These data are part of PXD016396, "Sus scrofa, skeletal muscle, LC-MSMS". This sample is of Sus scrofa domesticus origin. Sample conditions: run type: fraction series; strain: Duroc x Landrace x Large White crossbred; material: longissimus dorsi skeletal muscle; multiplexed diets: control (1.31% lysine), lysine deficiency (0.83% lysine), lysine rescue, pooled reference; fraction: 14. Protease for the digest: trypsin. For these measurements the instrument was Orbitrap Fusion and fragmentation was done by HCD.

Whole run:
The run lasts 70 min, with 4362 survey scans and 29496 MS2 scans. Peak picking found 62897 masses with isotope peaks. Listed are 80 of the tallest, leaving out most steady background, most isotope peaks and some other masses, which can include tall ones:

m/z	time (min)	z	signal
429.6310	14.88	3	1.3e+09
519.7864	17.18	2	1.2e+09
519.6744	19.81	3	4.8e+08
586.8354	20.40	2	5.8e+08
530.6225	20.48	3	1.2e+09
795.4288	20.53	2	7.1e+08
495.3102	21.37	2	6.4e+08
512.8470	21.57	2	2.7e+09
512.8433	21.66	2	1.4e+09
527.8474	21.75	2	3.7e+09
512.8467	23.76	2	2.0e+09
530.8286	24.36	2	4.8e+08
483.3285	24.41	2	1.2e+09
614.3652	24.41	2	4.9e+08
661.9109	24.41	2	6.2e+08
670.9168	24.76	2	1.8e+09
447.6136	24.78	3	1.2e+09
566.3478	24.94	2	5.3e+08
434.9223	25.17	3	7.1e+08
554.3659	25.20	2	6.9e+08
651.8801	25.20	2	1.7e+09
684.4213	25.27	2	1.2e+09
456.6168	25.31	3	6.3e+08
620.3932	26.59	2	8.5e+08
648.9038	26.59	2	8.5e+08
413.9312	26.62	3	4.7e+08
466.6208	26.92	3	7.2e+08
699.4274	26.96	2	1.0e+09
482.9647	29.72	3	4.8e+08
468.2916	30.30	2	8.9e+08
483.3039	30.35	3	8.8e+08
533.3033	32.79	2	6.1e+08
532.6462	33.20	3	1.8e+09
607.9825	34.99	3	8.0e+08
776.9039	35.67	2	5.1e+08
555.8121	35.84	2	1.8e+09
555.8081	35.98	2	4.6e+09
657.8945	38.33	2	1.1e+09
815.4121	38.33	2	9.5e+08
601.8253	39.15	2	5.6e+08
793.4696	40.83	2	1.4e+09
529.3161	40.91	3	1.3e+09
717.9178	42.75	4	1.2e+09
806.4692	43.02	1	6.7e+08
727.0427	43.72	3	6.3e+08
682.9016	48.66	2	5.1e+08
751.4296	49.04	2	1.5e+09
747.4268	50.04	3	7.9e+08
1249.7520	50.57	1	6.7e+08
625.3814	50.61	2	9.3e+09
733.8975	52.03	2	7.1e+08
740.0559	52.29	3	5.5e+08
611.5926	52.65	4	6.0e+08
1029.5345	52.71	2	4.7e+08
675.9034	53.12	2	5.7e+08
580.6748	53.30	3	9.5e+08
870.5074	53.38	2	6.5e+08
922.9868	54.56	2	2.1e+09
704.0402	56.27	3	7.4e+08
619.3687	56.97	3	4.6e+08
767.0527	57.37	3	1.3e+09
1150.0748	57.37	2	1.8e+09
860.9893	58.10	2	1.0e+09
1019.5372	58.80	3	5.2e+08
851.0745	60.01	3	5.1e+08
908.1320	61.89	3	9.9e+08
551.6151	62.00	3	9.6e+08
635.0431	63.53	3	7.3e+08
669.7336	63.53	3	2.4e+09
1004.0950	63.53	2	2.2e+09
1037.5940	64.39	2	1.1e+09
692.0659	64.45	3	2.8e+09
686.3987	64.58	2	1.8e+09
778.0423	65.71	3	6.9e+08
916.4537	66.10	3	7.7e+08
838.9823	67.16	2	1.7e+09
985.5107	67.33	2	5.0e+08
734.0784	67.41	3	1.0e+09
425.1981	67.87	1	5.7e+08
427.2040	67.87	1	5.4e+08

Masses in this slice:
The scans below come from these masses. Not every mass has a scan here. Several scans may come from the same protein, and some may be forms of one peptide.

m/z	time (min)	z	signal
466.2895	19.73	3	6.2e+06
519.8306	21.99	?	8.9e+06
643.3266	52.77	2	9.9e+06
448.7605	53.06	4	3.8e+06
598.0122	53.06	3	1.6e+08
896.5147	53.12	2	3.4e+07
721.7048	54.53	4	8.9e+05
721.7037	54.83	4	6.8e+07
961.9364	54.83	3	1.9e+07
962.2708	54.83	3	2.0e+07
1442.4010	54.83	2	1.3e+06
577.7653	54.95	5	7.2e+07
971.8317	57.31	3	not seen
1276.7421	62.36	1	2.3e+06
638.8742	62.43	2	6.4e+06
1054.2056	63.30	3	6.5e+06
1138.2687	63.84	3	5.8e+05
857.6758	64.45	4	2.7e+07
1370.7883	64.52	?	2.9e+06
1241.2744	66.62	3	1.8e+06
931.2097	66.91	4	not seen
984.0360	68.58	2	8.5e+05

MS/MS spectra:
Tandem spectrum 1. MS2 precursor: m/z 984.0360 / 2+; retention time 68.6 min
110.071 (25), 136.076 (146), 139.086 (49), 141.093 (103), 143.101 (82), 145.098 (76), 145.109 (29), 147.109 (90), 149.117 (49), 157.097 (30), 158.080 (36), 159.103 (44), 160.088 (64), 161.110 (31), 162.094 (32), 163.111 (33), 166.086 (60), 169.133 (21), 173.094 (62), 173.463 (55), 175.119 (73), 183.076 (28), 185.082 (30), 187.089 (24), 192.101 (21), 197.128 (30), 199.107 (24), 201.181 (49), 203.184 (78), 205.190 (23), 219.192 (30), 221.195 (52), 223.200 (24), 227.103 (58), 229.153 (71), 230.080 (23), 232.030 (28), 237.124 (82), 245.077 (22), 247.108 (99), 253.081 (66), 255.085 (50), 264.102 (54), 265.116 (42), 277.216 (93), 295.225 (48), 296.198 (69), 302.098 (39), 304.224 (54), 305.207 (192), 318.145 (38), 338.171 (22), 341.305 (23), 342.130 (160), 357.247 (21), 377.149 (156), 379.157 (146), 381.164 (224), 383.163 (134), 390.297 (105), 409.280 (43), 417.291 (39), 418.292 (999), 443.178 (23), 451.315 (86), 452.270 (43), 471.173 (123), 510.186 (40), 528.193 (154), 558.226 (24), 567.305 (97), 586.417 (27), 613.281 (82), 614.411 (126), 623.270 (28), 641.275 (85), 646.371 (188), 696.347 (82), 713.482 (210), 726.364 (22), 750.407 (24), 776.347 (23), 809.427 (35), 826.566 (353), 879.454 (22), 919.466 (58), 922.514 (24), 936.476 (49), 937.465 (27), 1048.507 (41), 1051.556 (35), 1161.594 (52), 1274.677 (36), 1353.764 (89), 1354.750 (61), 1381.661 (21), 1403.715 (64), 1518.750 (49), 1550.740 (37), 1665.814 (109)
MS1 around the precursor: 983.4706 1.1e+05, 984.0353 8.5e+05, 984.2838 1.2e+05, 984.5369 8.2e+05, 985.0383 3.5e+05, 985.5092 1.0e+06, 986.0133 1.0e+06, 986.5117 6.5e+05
Peaks accounted for: 136.08 immonium Y, 166.09 y1, 237.12 y2, 296.20 int. PVV, 302.10 int. DEG, 338.17 y3, 342.13 int. PED, 390.30 a1, 409.28 int. PVVL, 418.29 b1, 471.17 int. PEDE, 528.19 int. PEDEG, 586.42 a3, 614.41 b3, 641.28 int. PEDEGI, 713.48 b4, 826.57 b5, 1353.76 b10
Top hit: [+304.2054]-IPVVLPEDEGIYTAF
Confidence in the match: confident
Source protein: Titin (A0A8D0VAN1)

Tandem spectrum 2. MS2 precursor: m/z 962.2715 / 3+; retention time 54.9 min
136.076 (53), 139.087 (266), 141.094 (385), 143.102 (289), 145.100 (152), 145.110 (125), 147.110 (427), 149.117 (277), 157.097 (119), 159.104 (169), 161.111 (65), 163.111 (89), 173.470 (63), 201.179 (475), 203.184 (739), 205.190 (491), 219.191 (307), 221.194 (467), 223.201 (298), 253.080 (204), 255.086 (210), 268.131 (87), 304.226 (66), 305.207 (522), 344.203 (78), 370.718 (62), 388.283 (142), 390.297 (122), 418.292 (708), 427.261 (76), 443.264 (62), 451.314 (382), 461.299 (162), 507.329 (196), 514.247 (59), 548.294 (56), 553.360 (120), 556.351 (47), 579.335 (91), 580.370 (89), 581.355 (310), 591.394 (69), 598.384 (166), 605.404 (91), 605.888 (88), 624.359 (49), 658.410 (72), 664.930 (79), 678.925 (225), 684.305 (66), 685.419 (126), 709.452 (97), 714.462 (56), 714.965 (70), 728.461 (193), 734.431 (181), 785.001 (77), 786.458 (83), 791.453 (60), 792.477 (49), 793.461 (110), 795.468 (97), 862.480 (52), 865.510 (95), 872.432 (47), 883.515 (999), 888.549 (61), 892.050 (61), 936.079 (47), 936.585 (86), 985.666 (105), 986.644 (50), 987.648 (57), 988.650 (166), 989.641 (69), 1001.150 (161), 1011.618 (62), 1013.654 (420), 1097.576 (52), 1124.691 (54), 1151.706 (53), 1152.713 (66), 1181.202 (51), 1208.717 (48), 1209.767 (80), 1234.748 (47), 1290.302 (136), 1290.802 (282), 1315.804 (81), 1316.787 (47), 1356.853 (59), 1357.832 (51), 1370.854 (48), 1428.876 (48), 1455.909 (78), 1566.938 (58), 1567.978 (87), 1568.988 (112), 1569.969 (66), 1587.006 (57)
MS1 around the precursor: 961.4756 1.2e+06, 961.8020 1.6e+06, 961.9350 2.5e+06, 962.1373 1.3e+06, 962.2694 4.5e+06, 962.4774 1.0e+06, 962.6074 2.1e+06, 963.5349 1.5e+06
Peaks accounted for: 136.08 immonium Y, 390.30 a1, 418.29 b1, 443.26 int. PVFV, 451.31 y1, 507.33 b3^2, 553.36 a2, 580.37 y2-18, 581.36 b2, 598.38 y2, 658.41 y6^2, 678.93 b6^2, 685.42 y3, 714.97 y7^2, 728.46 b7^2, 785.00 b8^2, 786.46 y4, 865.51 y5-18, 883.52 y5, 936.08 y11^2, 936.59 y11^2 isotope, 985.67 a3, 988.65 int. PVFVLK[+304.2054], 1001.15 b9^2, 1013.65 b3, 1208.72 b13-17^2, 1209.77 b5, 1315.80 y6, 1356.85 b6, 1428.88 y7, 1455.91 b7, 1568.99 b8
Top hit: [+304.2054]-LYK[+304.2054]PVFVLK[+304.2054]PTSFK[+304.2054] at M+1
Confidence in the match: confident
Source protein: Titin (A0A8D0VAN1)

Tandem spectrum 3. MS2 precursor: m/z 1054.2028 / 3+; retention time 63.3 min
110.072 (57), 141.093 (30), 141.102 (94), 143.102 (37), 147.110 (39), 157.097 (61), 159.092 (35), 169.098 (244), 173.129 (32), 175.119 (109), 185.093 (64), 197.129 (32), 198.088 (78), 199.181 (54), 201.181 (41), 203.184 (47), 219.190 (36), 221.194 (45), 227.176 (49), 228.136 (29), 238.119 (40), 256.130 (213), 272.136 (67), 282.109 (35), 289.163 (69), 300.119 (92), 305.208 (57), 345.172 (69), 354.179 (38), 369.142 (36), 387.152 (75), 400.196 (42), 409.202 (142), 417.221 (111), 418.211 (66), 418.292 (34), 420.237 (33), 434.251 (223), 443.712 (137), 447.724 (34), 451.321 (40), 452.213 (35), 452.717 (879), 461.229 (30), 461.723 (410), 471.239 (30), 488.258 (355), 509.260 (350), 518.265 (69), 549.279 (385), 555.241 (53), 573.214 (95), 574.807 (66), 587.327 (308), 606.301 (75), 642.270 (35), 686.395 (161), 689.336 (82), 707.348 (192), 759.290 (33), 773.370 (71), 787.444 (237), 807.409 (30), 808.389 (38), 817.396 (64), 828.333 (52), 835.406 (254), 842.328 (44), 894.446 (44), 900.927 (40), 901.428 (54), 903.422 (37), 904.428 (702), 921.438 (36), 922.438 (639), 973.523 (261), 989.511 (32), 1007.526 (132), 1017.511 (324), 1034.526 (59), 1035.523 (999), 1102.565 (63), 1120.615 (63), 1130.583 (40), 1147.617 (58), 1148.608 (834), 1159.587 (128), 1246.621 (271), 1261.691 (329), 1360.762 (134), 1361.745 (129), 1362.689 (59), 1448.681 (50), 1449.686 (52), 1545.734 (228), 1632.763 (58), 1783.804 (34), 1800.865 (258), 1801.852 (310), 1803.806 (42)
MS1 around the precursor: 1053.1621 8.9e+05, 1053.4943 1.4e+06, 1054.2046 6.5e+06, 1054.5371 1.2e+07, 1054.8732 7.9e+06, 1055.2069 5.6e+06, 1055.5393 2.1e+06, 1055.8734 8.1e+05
Peaks accounted for: 141.10 int. PA-28, 157.10 int. SP-28, 159.09 immonium W, 169.10 int. PA, 175.12 y1, 185.09 int. SP, 197.13 int. VP, 199.18 int. LI-28, 227.18 int. LI, 238.12 int. PAS-18, 256.13 int. PAS, 272.14 y2-17, 282.11 int. PSD-18, 289.16 y2, 300.12 int. PSD, 387.15 int. SPSD, 400.20 y3-17, 417.22 y3, 434.25 b1, 488.26 y4, 549.28 b2, 555.24 int. PASPSD, 573.21 int. PSDSGE, 587.33 y5, 606.30 b3, 686.40 y6, 689.34 b4-18, 707.35 b4, 773.37 y14^2, 787.44 y7, 817.40 b5-18, 835.41 b5, 894.45 a6, 900.93 y17^2, 901.43 y17^2 isotope, 904.43 b6-18, 922.44 b6, 973.52 y8, 1007.53 a7, 1017.51 b7-18, 1035.52 b7, 1102.57 y9, 1120.62 a8, 1148.61 b8, 1159.59 y10, 1246.62 y11, 1261.69 b9, 1360.76 b10, 1448.68 y13, 1449.69 y13 isotope, 1545.73 y14, 1632.76 y15, 1800.87 y17
Top hit: [+304.2054]-EDGTQSLIIVPASPSDSGEWTVVAQNR
Confidence in the match: confident
Source protein: Titin (A0A8D0VAN1)

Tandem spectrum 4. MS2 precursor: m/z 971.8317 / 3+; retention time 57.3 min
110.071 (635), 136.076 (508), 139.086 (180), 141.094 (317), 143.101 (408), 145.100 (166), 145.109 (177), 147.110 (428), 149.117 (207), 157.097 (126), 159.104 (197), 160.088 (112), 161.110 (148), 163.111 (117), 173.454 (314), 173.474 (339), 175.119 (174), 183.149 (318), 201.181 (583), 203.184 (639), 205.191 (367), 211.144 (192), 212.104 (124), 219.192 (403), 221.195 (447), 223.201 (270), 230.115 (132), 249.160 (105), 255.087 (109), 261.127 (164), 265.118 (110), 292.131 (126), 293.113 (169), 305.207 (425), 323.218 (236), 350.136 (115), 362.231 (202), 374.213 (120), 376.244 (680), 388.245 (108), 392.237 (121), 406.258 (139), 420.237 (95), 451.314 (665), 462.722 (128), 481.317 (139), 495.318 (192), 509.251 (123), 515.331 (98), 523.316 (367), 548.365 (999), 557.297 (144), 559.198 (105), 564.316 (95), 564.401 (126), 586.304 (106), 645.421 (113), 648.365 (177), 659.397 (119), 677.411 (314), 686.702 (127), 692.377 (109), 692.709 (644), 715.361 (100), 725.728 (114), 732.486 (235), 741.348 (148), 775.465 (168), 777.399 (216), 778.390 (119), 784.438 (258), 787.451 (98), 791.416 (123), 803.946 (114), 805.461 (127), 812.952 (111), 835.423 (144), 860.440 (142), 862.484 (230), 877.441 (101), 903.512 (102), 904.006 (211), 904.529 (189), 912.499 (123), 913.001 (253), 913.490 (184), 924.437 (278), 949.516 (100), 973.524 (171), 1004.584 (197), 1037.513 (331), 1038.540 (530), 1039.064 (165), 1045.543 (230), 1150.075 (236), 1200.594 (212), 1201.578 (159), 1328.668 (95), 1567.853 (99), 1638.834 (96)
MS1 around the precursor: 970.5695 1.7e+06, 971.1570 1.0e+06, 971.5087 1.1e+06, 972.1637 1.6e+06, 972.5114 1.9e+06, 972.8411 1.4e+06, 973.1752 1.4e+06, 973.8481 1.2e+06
Peaks accounted for: 136.08 immonium Y, 392.24 b1, 451.31 y1, 548.37 y2, 648.37 b3, 659.40 y3-18, 677.41 y3, 777.40 b4, 787.45 y4-18, 805.46 y4, 860.44 b5-64, 904.53 y5, 924.44 b5, 973.52 b6-64, 1037.51 b6, 1200.59 b7, 1328.67 b8
Top hit: [+304.2054]-SQQEM[+15.9949]LYQTQMTAFVQEPK[+304.2054] at M+2
Confidence in the match: probable
Source protein: Titin (A0A8D0VAN1)

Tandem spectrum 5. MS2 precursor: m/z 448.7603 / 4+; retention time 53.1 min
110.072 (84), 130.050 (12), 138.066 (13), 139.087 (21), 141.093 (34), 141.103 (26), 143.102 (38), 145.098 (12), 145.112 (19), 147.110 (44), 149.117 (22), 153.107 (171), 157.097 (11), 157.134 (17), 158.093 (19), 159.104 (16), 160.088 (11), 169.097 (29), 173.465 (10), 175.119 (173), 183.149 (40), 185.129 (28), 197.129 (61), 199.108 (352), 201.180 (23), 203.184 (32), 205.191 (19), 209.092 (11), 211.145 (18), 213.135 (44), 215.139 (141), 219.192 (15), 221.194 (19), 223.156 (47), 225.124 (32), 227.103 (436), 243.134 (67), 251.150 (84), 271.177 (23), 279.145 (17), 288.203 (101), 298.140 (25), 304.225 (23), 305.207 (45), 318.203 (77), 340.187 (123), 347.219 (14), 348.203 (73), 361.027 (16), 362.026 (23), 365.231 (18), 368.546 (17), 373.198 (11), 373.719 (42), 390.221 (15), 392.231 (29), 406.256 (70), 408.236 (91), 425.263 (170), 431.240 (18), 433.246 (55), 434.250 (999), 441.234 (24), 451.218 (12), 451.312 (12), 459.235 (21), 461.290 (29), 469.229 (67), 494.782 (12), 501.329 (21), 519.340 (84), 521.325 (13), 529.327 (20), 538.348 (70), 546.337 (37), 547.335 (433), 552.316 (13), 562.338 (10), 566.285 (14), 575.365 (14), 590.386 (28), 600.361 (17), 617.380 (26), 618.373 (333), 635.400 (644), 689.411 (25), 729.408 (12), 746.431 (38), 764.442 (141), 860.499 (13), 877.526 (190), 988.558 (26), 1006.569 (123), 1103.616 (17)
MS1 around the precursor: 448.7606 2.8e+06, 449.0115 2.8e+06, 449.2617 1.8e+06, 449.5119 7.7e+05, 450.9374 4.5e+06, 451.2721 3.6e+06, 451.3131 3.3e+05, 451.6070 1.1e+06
Peaks accounted for: 110.07 immonium H, 141.10 int. AP-28, 157.13 int. IA-28, 158.09 y1-17, 169.10 int. AP, 175.12 y1, 183.15 int. PL-28, 185.13 int. IA, 199.11 int. PE-28, 209.09 int. PE-18, 211.15 int. PL, 213.14 y3^2, 215.14 int. EL-28, 223.16 int. LH-28, 225.12 int. EL-18, 227.10 int. PE, 243.13 int. EL, 251.15 int. LH, 271.18 y2-17, 288.20 y2, 298.14 int. APE, 318.20 y5^2, 340.19 int. PEL, 348.20 int. PLH, 368.55 y9^3, 373.72 y6-18^2, 408.24 y3-17, 425.26 y3, 461.29 int. PLHL, 469.23 int. PELE, 494.78 y8-18^2, 519.34 a2, 521.33 y4-17, 529.33 b2-18, 538.35 y4, 547.34 b2, 552.32 y9^2, 566.29 int. PELEP, 590.39 a3, 600.36 b3-18, 618.37 b3, 635.40 y5, 689.41 b4, 746.43 y6-18, 764.44 y6, 860.50 y7-17, 877.53 y7, 988.56 y8-18, 1006.57 y8, 1103.62 y9
Top hit: [+304.2054]-EIAAPELEPLHLR
Confidence in the match: confident
Source protein: Titin (A0A8D0VAN1)

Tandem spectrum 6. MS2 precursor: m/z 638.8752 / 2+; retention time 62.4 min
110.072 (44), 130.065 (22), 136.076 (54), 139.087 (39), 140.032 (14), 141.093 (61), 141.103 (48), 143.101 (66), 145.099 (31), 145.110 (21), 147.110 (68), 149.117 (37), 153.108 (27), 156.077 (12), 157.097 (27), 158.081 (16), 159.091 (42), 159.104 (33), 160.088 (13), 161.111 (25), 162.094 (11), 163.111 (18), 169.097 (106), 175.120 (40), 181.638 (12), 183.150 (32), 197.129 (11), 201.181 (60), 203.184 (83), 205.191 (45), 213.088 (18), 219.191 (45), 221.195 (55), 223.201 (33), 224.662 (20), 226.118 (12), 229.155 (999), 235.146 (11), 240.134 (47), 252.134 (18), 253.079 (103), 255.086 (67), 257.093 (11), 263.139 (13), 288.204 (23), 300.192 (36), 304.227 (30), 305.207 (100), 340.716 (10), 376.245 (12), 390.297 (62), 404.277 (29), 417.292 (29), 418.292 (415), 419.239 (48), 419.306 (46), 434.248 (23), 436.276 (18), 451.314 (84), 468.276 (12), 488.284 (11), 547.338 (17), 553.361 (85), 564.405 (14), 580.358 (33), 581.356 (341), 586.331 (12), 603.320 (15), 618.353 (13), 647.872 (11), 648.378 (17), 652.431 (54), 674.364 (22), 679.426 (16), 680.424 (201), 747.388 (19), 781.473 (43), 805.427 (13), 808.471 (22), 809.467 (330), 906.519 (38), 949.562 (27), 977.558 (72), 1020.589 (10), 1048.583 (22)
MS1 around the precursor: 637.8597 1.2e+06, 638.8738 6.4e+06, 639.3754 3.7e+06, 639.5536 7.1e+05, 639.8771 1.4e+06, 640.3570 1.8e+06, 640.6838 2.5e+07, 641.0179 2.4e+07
Peaks accounted for: 136.08 immonium Y, 141.10 int. PA-28, 169.10 int. PA, 229.16 y2, 240.13 int. PAA, 263.14 int. YV, 300.19 y3, 390.30 a1, 418.29 b1, 468.28 y5, 553.36 a2, 581.36 b2, 652.43 a3, 680.42 b3, 781.47 a4, 809.47 b4, 906.52 b5, 949.56 a6, 977.56 b6, 1048.58 b7
Top hit: [+304.2054]-LYVEPAAPL
Confidence in the match: confident
Source protein: Titin (A0A8D0VAN1)

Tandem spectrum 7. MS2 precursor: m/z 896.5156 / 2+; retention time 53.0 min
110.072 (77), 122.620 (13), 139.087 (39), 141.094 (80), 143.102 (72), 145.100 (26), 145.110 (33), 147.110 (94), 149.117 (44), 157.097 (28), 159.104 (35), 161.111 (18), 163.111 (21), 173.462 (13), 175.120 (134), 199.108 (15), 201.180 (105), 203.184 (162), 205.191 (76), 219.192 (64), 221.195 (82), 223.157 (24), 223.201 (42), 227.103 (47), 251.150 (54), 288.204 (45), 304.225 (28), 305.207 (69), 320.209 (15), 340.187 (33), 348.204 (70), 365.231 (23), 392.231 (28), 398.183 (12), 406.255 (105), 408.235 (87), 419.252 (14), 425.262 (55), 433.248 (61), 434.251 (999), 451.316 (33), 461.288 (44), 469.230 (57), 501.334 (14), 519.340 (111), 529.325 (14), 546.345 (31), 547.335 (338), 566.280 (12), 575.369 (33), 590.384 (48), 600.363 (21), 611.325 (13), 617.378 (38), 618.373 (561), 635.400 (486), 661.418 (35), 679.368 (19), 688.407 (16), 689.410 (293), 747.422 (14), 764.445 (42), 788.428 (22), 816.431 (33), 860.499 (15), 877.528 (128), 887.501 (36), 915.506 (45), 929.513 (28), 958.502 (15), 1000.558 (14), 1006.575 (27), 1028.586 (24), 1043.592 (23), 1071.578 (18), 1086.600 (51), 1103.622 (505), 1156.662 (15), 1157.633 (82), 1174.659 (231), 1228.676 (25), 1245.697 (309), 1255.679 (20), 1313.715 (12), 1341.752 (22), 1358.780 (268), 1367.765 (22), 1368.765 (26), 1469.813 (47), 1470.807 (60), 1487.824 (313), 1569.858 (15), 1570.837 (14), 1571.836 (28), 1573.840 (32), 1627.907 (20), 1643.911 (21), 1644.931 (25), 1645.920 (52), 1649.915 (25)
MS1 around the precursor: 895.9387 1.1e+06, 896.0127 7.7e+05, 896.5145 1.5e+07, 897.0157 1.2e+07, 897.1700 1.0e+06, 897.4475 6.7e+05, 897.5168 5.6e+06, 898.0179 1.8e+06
Same neutral mass as scan 5, at another charge and at about the same time. Recurring here: that scan's y1, y2, y3, y5, y6, y7, y8 and y9.
Peaks accounted for: 110.07 immonium H, 175.12 y1, 199.11 int. PE-28, 223.16 int. LH-28, 227.10 int. PE, 251.15 int. LH, 288.20 y2, 340.19 int. PEL, 348.20 int. PLH, 406.26 a1, 408.24 y3-17, 425.26 y3, 434.25 b1, 461.29 int. PLHL, 469.23 int. PELE, 519.34 a2, 529.33 b2-18, 547.34 b2, 566.28 int. PELEP, 590.38 a3, 600.36 b3-18, 618.37 b3, 635.40 y5, 661.42 a4, 679.37 int. PELEPL, 689.41 b4, 747.42 y6-17, 764.45 y6, 860.50 y7-17, 877.53 y7, 887.50 prec-18^2, 915.51 b6, 1006.58 y8, 1028.59 b7, 1086.60 y9-17, 1103.62 y9, 1156.66 y10-18, 1157.63 b8, 1174.66 y10, 1228.68 y11-17, 1245.70 y11, 1341.75 y12-17, 1358.78 y12, 1367.77 b10, 1368.77 b10 isotope
Top hit: [+304.2054]-EIAAPELEPLHLR
Confidence in the match: confident
Source protein: Titin (A0A8D0VAN1)

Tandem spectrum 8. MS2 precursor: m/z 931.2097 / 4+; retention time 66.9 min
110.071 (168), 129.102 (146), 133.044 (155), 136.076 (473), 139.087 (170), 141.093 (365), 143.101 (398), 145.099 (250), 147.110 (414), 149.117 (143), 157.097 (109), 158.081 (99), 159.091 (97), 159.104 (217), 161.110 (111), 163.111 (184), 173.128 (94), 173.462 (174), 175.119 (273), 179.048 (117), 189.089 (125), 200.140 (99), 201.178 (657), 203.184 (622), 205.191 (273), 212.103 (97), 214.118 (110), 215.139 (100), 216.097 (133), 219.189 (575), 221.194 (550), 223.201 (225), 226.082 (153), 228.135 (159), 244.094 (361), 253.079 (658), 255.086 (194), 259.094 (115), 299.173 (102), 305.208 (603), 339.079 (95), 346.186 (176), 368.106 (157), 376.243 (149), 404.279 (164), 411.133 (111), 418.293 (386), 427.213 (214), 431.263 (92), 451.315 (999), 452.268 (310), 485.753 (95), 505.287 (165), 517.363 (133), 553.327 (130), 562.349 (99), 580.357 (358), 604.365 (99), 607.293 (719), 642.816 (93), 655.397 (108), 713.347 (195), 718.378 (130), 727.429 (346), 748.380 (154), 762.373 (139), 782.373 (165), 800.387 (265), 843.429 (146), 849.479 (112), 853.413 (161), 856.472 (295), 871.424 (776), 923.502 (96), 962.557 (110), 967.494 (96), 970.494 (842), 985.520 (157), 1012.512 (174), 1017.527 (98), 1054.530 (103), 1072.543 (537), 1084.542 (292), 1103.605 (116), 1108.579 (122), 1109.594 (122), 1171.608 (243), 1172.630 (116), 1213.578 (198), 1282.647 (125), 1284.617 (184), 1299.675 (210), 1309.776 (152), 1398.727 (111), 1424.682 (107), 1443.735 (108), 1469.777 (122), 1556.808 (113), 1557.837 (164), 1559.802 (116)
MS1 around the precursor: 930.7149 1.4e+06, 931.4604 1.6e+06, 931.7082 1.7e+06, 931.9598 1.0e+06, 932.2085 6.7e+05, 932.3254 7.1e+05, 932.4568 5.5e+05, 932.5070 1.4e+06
Peaks accounted for: 133.04 immonium C(cam), 136.08 immonium Y, 299.17 int. AVQ, 411.13 int. SC[+57.0215]Y, 451.32 y1, 553.33 b2, 562.35 y2-18, 580.36 y2, 713.35 b3, 727.43 y3, 782.37 b4-18, 800.39 b4, 843.43 a5, 853.41 b5-18, 856.47 y4, 871.42 b5, 967.49 y5-18, 970.49 b6, 985.52 y5, 1054.53 y6-18, 1072.54 y6, 1084.54 b7, 1171.61 y7, 1213.58 b8, 1282.65 y8-17, 1284.62 b9, 1299.68 y8, 1398.73 y9, 1424.68 b11-18, 1469.78 y10
Top hit: [+304.2054]-FTC[+57.0215]SAVNEAGTVSTSC[+57.0215]YLAVQVSEEFEK[+304.2054]
Confidence in the match: confident
Source protein: Titin (A0A8D0VAN1)

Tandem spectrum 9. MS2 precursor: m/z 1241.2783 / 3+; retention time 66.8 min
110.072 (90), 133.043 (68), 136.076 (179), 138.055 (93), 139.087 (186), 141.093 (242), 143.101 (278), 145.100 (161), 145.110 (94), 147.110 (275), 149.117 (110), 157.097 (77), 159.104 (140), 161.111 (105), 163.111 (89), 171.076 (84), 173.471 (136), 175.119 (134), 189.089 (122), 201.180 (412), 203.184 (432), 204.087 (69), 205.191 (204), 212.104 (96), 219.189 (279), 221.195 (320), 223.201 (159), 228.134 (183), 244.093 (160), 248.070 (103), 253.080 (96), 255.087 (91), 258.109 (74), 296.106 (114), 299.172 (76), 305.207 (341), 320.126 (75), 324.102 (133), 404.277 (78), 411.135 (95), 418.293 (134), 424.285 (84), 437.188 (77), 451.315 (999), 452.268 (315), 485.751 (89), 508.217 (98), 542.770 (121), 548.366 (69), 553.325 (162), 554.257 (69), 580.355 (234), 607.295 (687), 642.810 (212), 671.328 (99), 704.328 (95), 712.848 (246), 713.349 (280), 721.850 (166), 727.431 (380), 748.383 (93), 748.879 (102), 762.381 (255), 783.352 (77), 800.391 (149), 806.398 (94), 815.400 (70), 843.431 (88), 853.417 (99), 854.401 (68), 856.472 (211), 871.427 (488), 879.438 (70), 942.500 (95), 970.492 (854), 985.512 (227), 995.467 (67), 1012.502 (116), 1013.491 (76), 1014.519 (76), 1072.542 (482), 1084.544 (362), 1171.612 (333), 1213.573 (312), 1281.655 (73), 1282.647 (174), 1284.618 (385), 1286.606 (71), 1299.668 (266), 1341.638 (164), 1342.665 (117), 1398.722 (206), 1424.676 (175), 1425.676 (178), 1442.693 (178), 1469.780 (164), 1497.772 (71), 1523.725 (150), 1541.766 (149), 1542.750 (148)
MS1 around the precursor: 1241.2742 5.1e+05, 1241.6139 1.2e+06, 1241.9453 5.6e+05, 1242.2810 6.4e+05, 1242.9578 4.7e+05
Same neutral mass as scan 8, in a different charge state and at about the same time. Shared peaks include scan 8's y3, y4, y5, y6, y7, y8, y9 and y10.
Peaks accounted for: 133.04 immonium C(cam), 136.08 immonium Y, 228.13 int. VQ, 244.09 int. NE, 248.07 int. C[+57.0215]S, 258.11 int. EAG, 296.11 int. C[+57.0215]Y-28, 299.17 int. AVQ, 324.10 int. C[+57.0215]Y, 411.14 int. SC[+57.0215]Y, 424.29 a1, 437.19 int. C[+57.0215]YL, 451.32 y1, 553.33 b2, 580.36 y2, 713.35 b3, 727.43 y3, 800.39 b4, 843.43 a5, 853.42 b5-18, 856.47 y4, 871.43 b5, 942.50 a6, 970.49 b6, 985.51 y5, 1072.54 y6, 1084.54 b7, 1171.61 y7, 1213.57 b8, 1281.66 y8-18, 1282.65 y8-17, 1284.62 b9, 1299.67 y8, 1341.64 b10, 1398.72 y9, 1424.68 b11-18, 1425.68 b11-17, 1442.69 b11, 1469.78 y10, 1523.73 b12-18, 1541.77 b12
Top hit: [+304.2054]-FTC[+57.0215]SAVNEAGTVSTSC[+57.0215]YLAVQVSEEFEK[+304.2054]
Confidence in the match: confident
Source protein: Titin (A0A8D0VAN1)

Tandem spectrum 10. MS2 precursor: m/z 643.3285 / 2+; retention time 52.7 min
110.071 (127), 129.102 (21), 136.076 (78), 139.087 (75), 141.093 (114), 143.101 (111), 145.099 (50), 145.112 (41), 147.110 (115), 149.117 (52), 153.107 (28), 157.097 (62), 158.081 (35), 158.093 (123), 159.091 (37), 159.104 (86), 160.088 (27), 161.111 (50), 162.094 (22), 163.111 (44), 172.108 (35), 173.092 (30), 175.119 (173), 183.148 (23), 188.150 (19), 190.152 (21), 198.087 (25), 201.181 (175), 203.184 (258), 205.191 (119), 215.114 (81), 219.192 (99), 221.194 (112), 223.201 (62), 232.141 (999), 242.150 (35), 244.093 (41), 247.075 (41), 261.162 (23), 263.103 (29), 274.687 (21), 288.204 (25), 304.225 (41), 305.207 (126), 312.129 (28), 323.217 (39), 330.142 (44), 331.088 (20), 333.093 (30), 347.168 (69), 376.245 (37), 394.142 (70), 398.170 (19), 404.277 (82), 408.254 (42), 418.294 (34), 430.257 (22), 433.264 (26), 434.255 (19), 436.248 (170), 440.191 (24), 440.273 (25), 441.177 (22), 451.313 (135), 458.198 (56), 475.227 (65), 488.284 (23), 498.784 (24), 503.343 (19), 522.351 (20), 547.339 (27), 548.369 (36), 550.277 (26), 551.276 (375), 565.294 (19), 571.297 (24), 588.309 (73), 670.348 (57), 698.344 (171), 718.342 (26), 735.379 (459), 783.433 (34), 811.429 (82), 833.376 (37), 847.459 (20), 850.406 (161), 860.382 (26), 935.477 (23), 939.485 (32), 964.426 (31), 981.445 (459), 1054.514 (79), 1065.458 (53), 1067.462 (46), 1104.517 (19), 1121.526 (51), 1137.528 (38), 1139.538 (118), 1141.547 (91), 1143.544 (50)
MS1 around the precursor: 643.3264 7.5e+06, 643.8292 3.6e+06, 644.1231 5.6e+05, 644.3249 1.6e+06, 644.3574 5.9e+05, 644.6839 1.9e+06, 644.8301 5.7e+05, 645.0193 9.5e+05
Peaks accounted for: 158.09 y1-17, 175.12 y1, 215.11 y2-17, 232.14 y2, 242.15 int. LQ, 244.09 int. QD, 263.10 int. DF, 330.14 y3-17, 347.17 y3, 408.25 a1, 436.25 b1, 458.20 y4-17, 475.23 y4, 551.28 b2, 588.31 y5, 670.35 a3, 698.34 b3, 718.34 y6-17, 735.38 y6, 783.43 a4, 811.43 b4, 833.38 y7-17, 850.41 y7, 939.49 b5, 1054.51 b6
Top hit: [+304.2054]-MDFLQDGR
Confidence in the match: confident
Source protein: Titin (A0A8D0VAN1)

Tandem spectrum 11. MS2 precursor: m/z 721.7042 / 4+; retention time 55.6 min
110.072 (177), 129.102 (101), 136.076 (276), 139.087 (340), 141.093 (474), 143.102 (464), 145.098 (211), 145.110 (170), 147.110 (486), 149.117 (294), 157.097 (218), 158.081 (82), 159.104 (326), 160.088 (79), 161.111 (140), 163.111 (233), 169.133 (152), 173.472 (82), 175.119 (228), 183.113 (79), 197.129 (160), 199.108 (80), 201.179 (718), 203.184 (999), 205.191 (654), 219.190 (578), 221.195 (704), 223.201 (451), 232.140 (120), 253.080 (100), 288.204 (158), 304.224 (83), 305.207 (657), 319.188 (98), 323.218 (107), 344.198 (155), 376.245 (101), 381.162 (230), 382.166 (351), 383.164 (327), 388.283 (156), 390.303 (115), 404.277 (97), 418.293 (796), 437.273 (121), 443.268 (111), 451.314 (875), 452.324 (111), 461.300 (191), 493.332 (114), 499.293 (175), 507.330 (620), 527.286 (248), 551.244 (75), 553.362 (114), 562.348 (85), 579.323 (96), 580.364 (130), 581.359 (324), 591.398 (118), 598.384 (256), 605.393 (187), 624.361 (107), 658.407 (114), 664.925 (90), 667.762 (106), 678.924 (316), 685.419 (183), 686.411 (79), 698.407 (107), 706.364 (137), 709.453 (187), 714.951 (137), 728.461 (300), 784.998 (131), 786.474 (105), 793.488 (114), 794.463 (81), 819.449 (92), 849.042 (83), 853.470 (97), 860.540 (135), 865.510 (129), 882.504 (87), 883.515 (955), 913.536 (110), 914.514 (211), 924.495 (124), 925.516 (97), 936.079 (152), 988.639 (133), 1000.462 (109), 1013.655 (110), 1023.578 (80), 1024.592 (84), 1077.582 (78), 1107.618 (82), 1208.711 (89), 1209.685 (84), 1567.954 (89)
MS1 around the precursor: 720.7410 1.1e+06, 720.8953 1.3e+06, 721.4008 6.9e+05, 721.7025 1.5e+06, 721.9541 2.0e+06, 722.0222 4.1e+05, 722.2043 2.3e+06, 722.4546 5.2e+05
Peaks accounted for: 136.08 immonium Y, 344.20 int. PVF, 390.30 a1, 418.29 b1, 451.31 y1, 507.33 b3^2, 553.36 a2, 581.36 b2, 598.38 y2, 605.39 b5^2, 658.41 y6^2, 667.76 b9^3, 678.92 b6^2, 685.42 y3, 714.95 y7^2, 728.46 b7^2, 785.00 b8^2, 786.47 y4, 865.51 y5-18, 883.52 y5, 936.08 y11^2, 988.64 int. PVFVLK[+304.2054], 1013.66 b3
Top hit: [+304.2054]-LYK[+304.2054]PVFVLK[+304.2054]PTSFK[+304.2054]
Confidence in the match: confident
Source protein: Titin (A0A8D0VAN1)

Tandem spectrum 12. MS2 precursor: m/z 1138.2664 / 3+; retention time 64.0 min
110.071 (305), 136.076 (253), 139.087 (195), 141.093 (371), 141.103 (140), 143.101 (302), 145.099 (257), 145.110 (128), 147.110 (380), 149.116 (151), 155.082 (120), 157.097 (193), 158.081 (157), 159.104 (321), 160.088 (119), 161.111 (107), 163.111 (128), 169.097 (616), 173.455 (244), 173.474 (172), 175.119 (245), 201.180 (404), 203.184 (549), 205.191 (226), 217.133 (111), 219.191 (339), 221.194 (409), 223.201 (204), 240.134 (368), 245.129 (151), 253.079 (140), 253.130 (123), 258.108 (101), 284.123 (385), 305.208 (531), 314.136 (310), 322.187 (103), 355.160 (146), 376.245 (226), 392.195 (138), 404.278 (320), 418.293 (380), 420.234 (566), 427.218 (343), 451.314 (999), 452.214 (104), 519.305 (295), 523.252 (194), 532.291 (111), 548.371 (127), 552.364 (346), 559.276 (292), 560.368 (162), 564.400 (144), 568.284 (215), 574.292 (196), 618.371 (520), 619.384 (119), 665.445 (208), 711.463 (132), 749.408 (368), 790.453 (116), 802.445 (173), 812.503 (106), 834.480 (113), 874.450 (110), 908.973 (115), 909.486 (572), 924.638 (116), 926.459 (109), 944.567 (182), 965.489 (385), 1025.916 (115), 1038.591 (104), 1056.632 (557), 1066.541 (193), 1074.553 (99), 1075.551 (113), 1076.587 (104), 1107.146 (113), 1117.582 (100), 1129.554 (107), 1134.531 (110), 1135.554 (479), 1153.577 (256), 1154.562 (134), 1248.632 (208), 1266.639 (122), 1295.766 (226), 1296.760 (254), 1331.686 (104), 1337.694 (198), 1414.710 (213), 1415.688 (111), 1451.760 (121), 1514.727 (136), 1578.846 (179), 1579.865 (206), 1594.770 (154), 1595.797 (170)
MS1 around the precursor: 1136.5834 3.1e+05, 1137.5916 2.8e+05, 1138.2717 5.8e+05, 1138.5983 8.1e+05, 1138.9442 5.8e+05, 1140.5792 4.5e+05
Peaks accounted for: 240.13 int. PAA, 284.12 int. PGE, 355.16 int. APGE, 392.20 int. PFF, 420.23 b1, 451.31 y1, 452.21 int. PGEPA, 519.31 b2, 523.25 int. PAAPGE, 552.36 y2, 618.37 b3, 665.45 y3, 749.41 b4, 812.50 y4, 909.49 y15^2, 965.49 b6, 1056.63 y6, 1066.54 b7, 1135.55 b8-18, 1153.58 b8, 1248.63 b9-18, 1266.64 b9, 1295.77 y9, 1296.76 y9 isotope, 1337.69 b10, 1578.85 y12, 1595.80 b12
Top hit: [+304.2054]-DVVMTDTSIAEEPAAPGEPAAPFFITK[+304.2054]
Confidence in the match: confident
Source protein: Titin (A0A8D0VAN1)

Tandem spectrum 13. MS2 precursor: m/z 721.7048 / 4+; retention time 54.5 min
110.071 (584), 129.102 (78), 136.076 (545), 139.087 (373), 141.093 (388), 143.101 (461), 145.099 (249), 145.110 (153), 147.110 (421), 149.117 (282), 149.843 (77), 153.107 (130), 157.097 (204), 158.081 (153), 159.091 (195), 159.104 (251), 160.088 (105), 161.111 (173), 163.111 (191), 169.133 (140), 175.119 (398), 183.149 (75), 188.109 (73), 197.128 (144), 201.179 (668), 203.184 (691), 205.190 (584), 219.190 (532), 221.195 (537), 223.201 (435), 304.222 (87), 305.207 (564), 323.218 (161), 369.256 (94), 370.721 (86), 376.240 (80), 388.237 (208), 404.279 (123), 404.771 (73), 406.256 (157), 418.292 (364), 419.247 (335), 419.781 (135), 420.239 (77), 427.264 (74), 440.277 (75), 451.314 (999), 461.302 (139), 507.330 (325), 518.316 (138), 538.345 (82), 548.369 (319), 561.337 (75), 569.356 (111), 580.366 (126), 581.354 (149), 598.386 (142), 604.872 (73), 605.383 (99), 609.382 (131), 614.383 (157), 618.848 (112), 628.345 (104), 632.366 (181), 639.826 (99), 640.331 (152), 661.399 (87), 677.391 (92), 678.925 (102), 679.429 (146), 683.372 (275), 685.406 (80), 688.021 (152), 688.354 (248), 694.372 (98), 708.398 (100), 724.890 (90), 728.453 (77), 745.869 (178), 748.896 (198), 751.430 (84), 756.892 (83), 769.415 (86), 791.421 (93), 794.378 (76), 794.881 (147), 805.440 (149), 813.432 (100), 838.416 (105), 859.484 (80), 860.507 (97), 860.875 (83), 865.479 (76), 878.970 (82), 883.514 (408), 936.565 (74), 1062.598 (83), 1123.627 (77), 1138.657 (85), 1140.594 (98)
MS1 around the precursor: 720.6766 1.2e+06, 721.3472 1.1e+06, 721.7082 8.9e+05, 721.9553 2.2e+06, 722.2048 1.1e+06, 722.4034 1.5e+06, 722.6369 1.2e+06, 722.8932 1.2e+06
The same precursor as scan 11. Shared peaks include that scan's b3^2, b5^2, b6^2, b7^2, y1, y2, y3 and y5.
Peaks accounted for: 136.08 immonium Y, 305.21 tag ion, 418.29 b1, 451.31 y1, 507.33 b3^2, 580.37 y2-18, 581.35 b2, 598.39 y2, 605.38 b5^2, 678.93 b6^2, 679.43 b6^2 isotope, 685.41 y3, 728.45 b7^2, 883.51 y5
Top hit: [+304.2054]-LYK[+304.2054]PVFVLK[+304.2054]PTSFK[+304.2054]
Confidence in the match: confident
Source protein: Titin (A0A8D0VAN1)

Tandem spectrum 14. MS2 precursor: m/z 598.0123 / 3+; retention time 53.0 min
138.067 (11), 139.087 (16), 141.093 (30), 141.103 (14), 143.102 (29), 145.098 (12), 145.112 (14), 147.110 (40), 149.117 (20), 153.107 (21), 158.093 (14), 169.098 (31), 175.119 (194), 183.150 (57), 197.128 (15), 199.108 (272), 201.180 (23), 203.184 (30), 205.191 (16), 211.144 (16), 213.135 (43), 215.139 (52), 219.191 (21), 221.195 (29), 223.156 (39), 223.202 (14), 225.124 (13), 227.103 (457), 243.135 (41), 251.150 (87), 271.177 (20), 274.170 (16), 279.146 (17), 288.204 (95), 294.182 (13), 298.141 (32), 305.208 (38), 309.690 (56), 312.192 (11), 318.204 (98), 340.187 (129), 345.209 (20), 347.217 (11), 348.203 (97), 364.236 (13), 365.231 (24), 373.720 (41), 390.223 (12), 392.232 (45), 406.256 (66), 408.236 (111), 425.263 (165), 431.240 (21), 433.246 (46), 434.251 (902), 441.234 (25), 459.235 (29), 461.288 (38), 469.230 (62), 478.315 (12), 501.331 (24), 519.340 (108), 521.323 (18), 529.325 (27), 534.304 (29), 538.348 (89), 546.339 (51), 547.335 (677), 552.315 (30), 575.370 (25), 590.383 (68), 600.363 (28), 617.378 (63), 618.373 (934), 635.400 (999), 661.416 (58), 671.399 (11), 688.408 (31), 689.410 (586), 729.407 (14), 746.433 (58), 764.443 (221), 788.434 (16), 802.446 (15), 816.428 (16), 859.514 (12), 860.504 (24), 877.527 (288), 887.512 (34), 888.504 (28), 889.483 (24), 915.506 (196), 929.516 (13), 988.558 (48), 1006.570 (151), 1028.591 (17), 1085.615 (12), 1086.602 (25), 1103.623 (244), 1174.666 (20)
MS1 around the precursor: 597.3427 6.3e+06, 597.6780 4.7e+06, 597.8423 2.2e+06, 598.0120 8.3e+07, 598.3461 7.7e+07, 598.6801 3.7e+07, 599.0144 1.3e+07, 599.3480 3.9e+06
Same neutral mass as scan 7, in a different charge state and at about the same time. Shared peaks include scan 7's y2, y3, y5, y6, y7, y8, y9 and y10.
Peaks accounted for: 141.10 int. AP-28, 158.09 y1-17, 169.10 int. AP, 175.12 y1, 183.15 int. PL-28, 199.11 int. PE-28, 211.14 int. PL, 213.14 y3^2, 215.14 int. EL-28, 223.16 int. LH-28, 225.12 int. EL-18, 227.10 int. PE, 243.14 int. EL, 251.15 int. LH, 271.18 y2-17, 288.20 y2, 298.14 int. APE, 309.69 y5-17^2, 318.20 y5^2, 340.19 int. PEL, 348.20 int. PLH, 364.24 int. LHL, 373.72 y6-18^2, 408.24 y3-17, 425.26 y3, 461.29 int. PLHL, 469.23 int. PELE, 519.34 a2, 521.32 y4-17, 529.33 b2-18, 538.35 y4, 547.34 b2, 552.32 y9^2, 590.38 a3, 600.36 b3-18, 618.37 b3, 635.40 y5, 661.42 a4, 671.40 b4-18, 689.41 b4, 746.43 y6-18, 764.44 y6, 859.51 y7-18, 860.50 y7-17, 877.53 y7, 887.51 a6, 915.51 b6, 988.56 y8-18, 1006.57 y8, 1028.59 b7, 1085.62 y9-18, 1086.60 y9-17, 1103.62 y9, 1174.67 y10
Top hit: [+304.2054]-EIAAPELEPLHLR
Confidence in the match: confident
Source protein: Titin (A0A8D0VAN1)

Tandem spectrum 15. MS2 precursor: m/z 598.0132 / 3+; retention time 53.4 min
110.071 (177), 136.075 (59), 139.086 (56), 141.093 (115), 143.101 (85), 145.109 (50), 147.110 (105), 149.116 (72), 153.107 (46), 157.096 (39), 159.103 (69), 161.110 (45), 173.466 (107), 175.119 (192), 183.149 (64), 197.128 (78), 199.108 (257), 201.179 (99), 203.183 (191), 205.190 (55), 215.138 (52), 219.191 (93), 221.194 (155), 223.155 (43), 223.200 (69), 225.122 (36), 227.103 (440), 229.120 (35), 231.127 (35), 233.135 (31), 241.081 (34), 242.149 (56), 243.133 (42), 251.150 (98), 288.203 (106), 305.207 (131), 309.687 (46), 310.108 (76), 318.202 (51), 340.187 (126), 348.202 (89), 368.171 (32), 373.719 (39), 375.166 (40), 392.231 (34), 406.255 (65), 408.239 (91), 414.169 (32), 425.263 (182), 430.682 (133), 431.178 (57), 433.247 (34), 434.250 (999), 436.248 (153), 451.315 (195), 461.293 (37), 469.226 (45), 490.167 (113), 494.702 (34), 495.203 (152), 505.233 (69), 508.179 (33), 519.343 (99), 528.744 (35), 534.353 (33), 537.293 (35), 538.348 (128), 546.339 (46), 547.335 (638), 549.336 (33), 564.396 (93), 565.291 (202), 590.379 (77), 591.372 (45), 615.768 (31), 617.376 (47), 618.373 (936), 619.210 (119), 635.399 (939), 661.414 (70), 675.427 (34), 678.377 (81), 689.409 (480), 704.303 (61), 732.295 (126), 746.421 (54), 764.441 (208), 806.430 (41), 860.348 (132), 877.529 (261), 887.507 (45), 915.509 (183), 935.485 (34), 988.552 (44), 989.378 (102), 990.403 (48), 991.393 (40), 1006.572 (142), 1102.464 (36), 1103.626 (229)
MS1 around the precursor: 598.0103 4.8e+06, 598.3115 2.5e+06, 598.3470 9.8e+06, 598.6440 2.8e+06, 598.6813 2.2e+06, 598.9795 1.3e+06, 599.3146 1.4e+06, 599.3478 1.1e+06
The same neutral mass as scan 7, at another charge and at about the same time. Recurring here: that scan's y1, y2, y3, y5, y6, y7, y8 and y9.
Peaks accounted for: 110.07 immonium H, 175.12 y1, 199.11 int. PE-28, 215.14 int. EL-28, 223.16 int. LH-28, 225.12 int. EL-18, 227.10 int. PE, 243.13 int. EL, 251.15 int. LH, 288.20 y2, 309.69 y5-17^2, 318.20 y5^2, 340.19 int. PEL, 348.20 int. PLH, 373.72 y6-18^2, 406.26 a1, 408.24 y3-17, 425.26 y3, 434.25 b1, 469.23 int. PELE, 519.34 a2, 538.35 y4, 547.34 b2, 590.38 a3, 618.37 b3, 635.40 y5, 661.41 a4, 689.41 b4, 746.42 y6-18, 764.44 y6, 877.53 y7, 915.51 b6, 988.55 y8-18, 1006.57 y8, 1103.63 y9
Top hit: [+304.2054]-EIAAPELEPLHLR
Confidence in the match: confident
Source protein: Titin (A0A8D0VAN1)

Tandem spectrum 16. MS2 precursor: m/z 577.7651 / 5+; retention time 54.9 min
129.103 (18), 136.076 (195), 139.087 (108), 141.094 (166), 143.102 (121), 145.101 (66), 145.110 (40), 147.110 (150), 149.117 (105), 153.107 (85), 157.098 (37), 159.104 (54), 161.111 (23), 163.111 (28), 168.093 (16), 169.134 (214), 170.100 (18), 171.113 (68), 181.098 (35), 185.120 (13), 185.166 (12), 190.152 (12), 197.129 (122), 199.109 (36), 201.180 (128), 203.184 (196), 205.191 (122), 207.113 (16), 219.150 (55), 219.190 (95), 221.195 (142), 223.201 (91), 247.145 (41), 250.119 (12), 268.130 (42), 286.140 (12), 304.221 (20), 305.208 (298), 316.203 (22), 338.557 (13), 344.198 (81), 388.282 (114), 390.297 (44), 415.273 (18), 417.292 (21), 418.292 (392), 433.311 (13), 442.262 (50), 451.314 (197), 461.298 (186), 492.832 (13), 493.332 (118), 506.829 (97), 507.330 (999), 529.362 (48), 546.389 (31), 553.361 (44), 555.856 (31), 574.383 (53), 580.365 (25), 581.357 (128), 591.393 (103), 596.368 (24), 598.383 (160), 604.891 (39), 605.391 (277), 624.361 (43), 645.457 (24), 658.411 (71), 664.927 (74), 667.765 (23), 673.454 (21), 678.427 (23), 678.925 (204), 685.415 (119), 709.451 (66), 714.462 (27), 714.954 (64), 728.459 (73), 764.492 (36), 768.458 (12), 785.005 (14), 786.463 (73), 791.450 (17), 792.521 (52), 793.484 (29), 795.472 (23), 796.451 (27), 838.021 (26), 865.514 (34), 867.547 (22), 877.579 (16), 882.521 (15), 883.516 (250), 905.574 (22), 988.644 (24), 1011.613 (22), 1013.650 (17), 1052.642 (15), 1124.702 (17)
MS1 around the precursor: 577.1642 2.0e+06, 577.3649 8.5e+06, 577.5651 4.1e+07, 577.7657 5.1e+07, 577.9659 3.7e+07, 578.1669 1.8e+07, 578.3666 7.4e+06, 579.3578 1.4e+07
Peaks accounted for: 136.08 immonium Y, 169.13 int. PV-28, 171.11 int. PT-28, 181.10 int. PT-18, 197.13 int. PV, 199.11 int. PT, 219.15 int. VF-28, 247.15 int. VF, 268.13 int. PTS-18, 286.14 int. PTS, 344.20 int. PVF, 390.30 a1, 418.29 b1, 442.26 y5^2, 451.31 y1, 507.33 b3^2, 546.39 int. LK[+304.2054], 553.36 a2, 555.86 b4^2, 581.36 b2, 596.37 int. YK[+304.2054], 598.38 y2, 605.39 b5^2, 645.46 int. VLK[+304.2054], 658.41 y6^2, 667.77 b9^3, 678.93 b6^2, 685.42 y3, 714.95 y7^2, 728.46 b7^2, 764.49 y8^2, 768.46 y4-18, 785.01 b8^2, 786.46 y4, 792.52 int. FVLK[+304.2054], 838.02 y9^2, 865.51 y5-18, 883.52 y5, 988.64 int. PVFVLK[+304.2054], 1013.65 b3
Top hit: [+304.2054]-LYK[+304.2054]PVFVLK[+304.2054]PTSFK[+304.2054] at M+1
Confidence in the match: confident
Source protein: Titin (A0A8D0VAN1)

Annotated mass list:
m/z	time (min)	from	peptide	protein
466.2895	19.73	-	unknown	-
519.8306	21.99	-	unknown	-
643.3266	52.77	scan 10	[+304.2054]-MDFLQDGR	Titin (A0A8D0VAN1)
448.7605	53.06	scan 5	[+304.2054]-EIAAPELEPLHLR	Titin (A0A8D0VAN1)
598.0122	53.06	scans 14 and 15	[+304.2054]-EIAAPELEPLHLR	Titin (A0A8D0VAN1)
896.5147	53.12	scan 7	[+304.2054]-EIAAPELEPLHLR	Titin (A0A8D0VAN1)
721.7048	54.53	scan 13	[+304.2054]-LYK[+304.2054]PVFVLK[+304.2054]PTSFK[+304.2054]	Titin (A0A8D0VAN1)
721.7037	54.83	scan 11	[+304.2054]-LYK[+304.2054]PVFVLK[+304.2054]PTSFK[+304.2054]	Titin (A0A8D0VAN1)
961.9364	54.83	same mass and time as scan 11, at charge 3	[+304.2054]-LYK[+304.2054]PVFVLK[+304.2054]PTSFK[+304.2054]	Titin (A0A8D0VAN1)
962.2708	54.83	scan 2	[+304.2054]-LYK[+304.2054]PVFVLK[+304.2054]PTSFK[+304.2054] at M+1	Titin (A0A8D0VAN1)
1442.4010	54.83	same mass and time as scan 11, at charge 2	[+304.2054]-LYK[+304.2054]PVFVLK[+304.2054]PTSFK[+304.2054]	Titin (A0A8D0VAN1)
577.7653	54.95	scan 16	[+304.2054]-LYK[+304.2054]PVFVLK[+304.2054]PTSFK[+304.2054] at M+1	Titin (A0A8D0VAN1)
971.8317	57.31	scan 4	[+304.2054]-SQQEM[+15.9949]LYQTQMTAFVQEPK[+304.2054] at M+2	Titin (A0A8D0VAN1)
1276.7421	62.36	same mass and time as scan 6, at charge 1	[+304.2054]-LYVEPAAPL	Titin (A0A8D0VAN1)
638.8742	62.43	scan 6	[+304.2054]-LYVEPAAPL	Titin (A0A8D0VAN1)
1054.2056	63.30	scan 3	[+304.2054]-EDGTQSLIIVPASPSDSGEWTVVAQNR	Titin (A0A8D0VAN1)
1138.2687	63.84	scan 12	[+304.2054]-DVVMTDTSIAEEPAAPGEPAAPFFITK[+304.2054]	Titin (A0A8D0VAN1)
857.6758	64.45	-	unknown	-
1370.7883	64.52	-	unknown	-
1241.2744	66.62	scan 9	[+304.2054]-FTC[+57.0215]SAVNEAGTVSTSC[+57.0215]YLAVQVSEEFEK[+304.2054]	Titin (A0A8D0VAN1)
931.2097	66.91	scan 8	[+304.2054]-FTC[+57.0215]SAVNEAGTVSTSC[+57.0215]YLAVQVSEEFEK[+304.2054]	Titin (A0A8D0VAN1)
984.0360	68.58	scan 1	[+304.2054]-IPVVLPEDEGIYTAF	Titin (A0A8D0VAN1)

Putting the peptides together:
- Scans 1, 2, 3, 4, 5, 6, 7, 8, 9, 10, 11, 12, 13, 14, 15 and 16: 9 peptides of Titin (A0A8D0VAN1). These scans cover residues 957-984, 1005-1031, 1127-1145, 1283-1290, 1295-1309, 1323-1331, 1393-1406, 1448-1474 and 1610-1622 of its 26898 residues.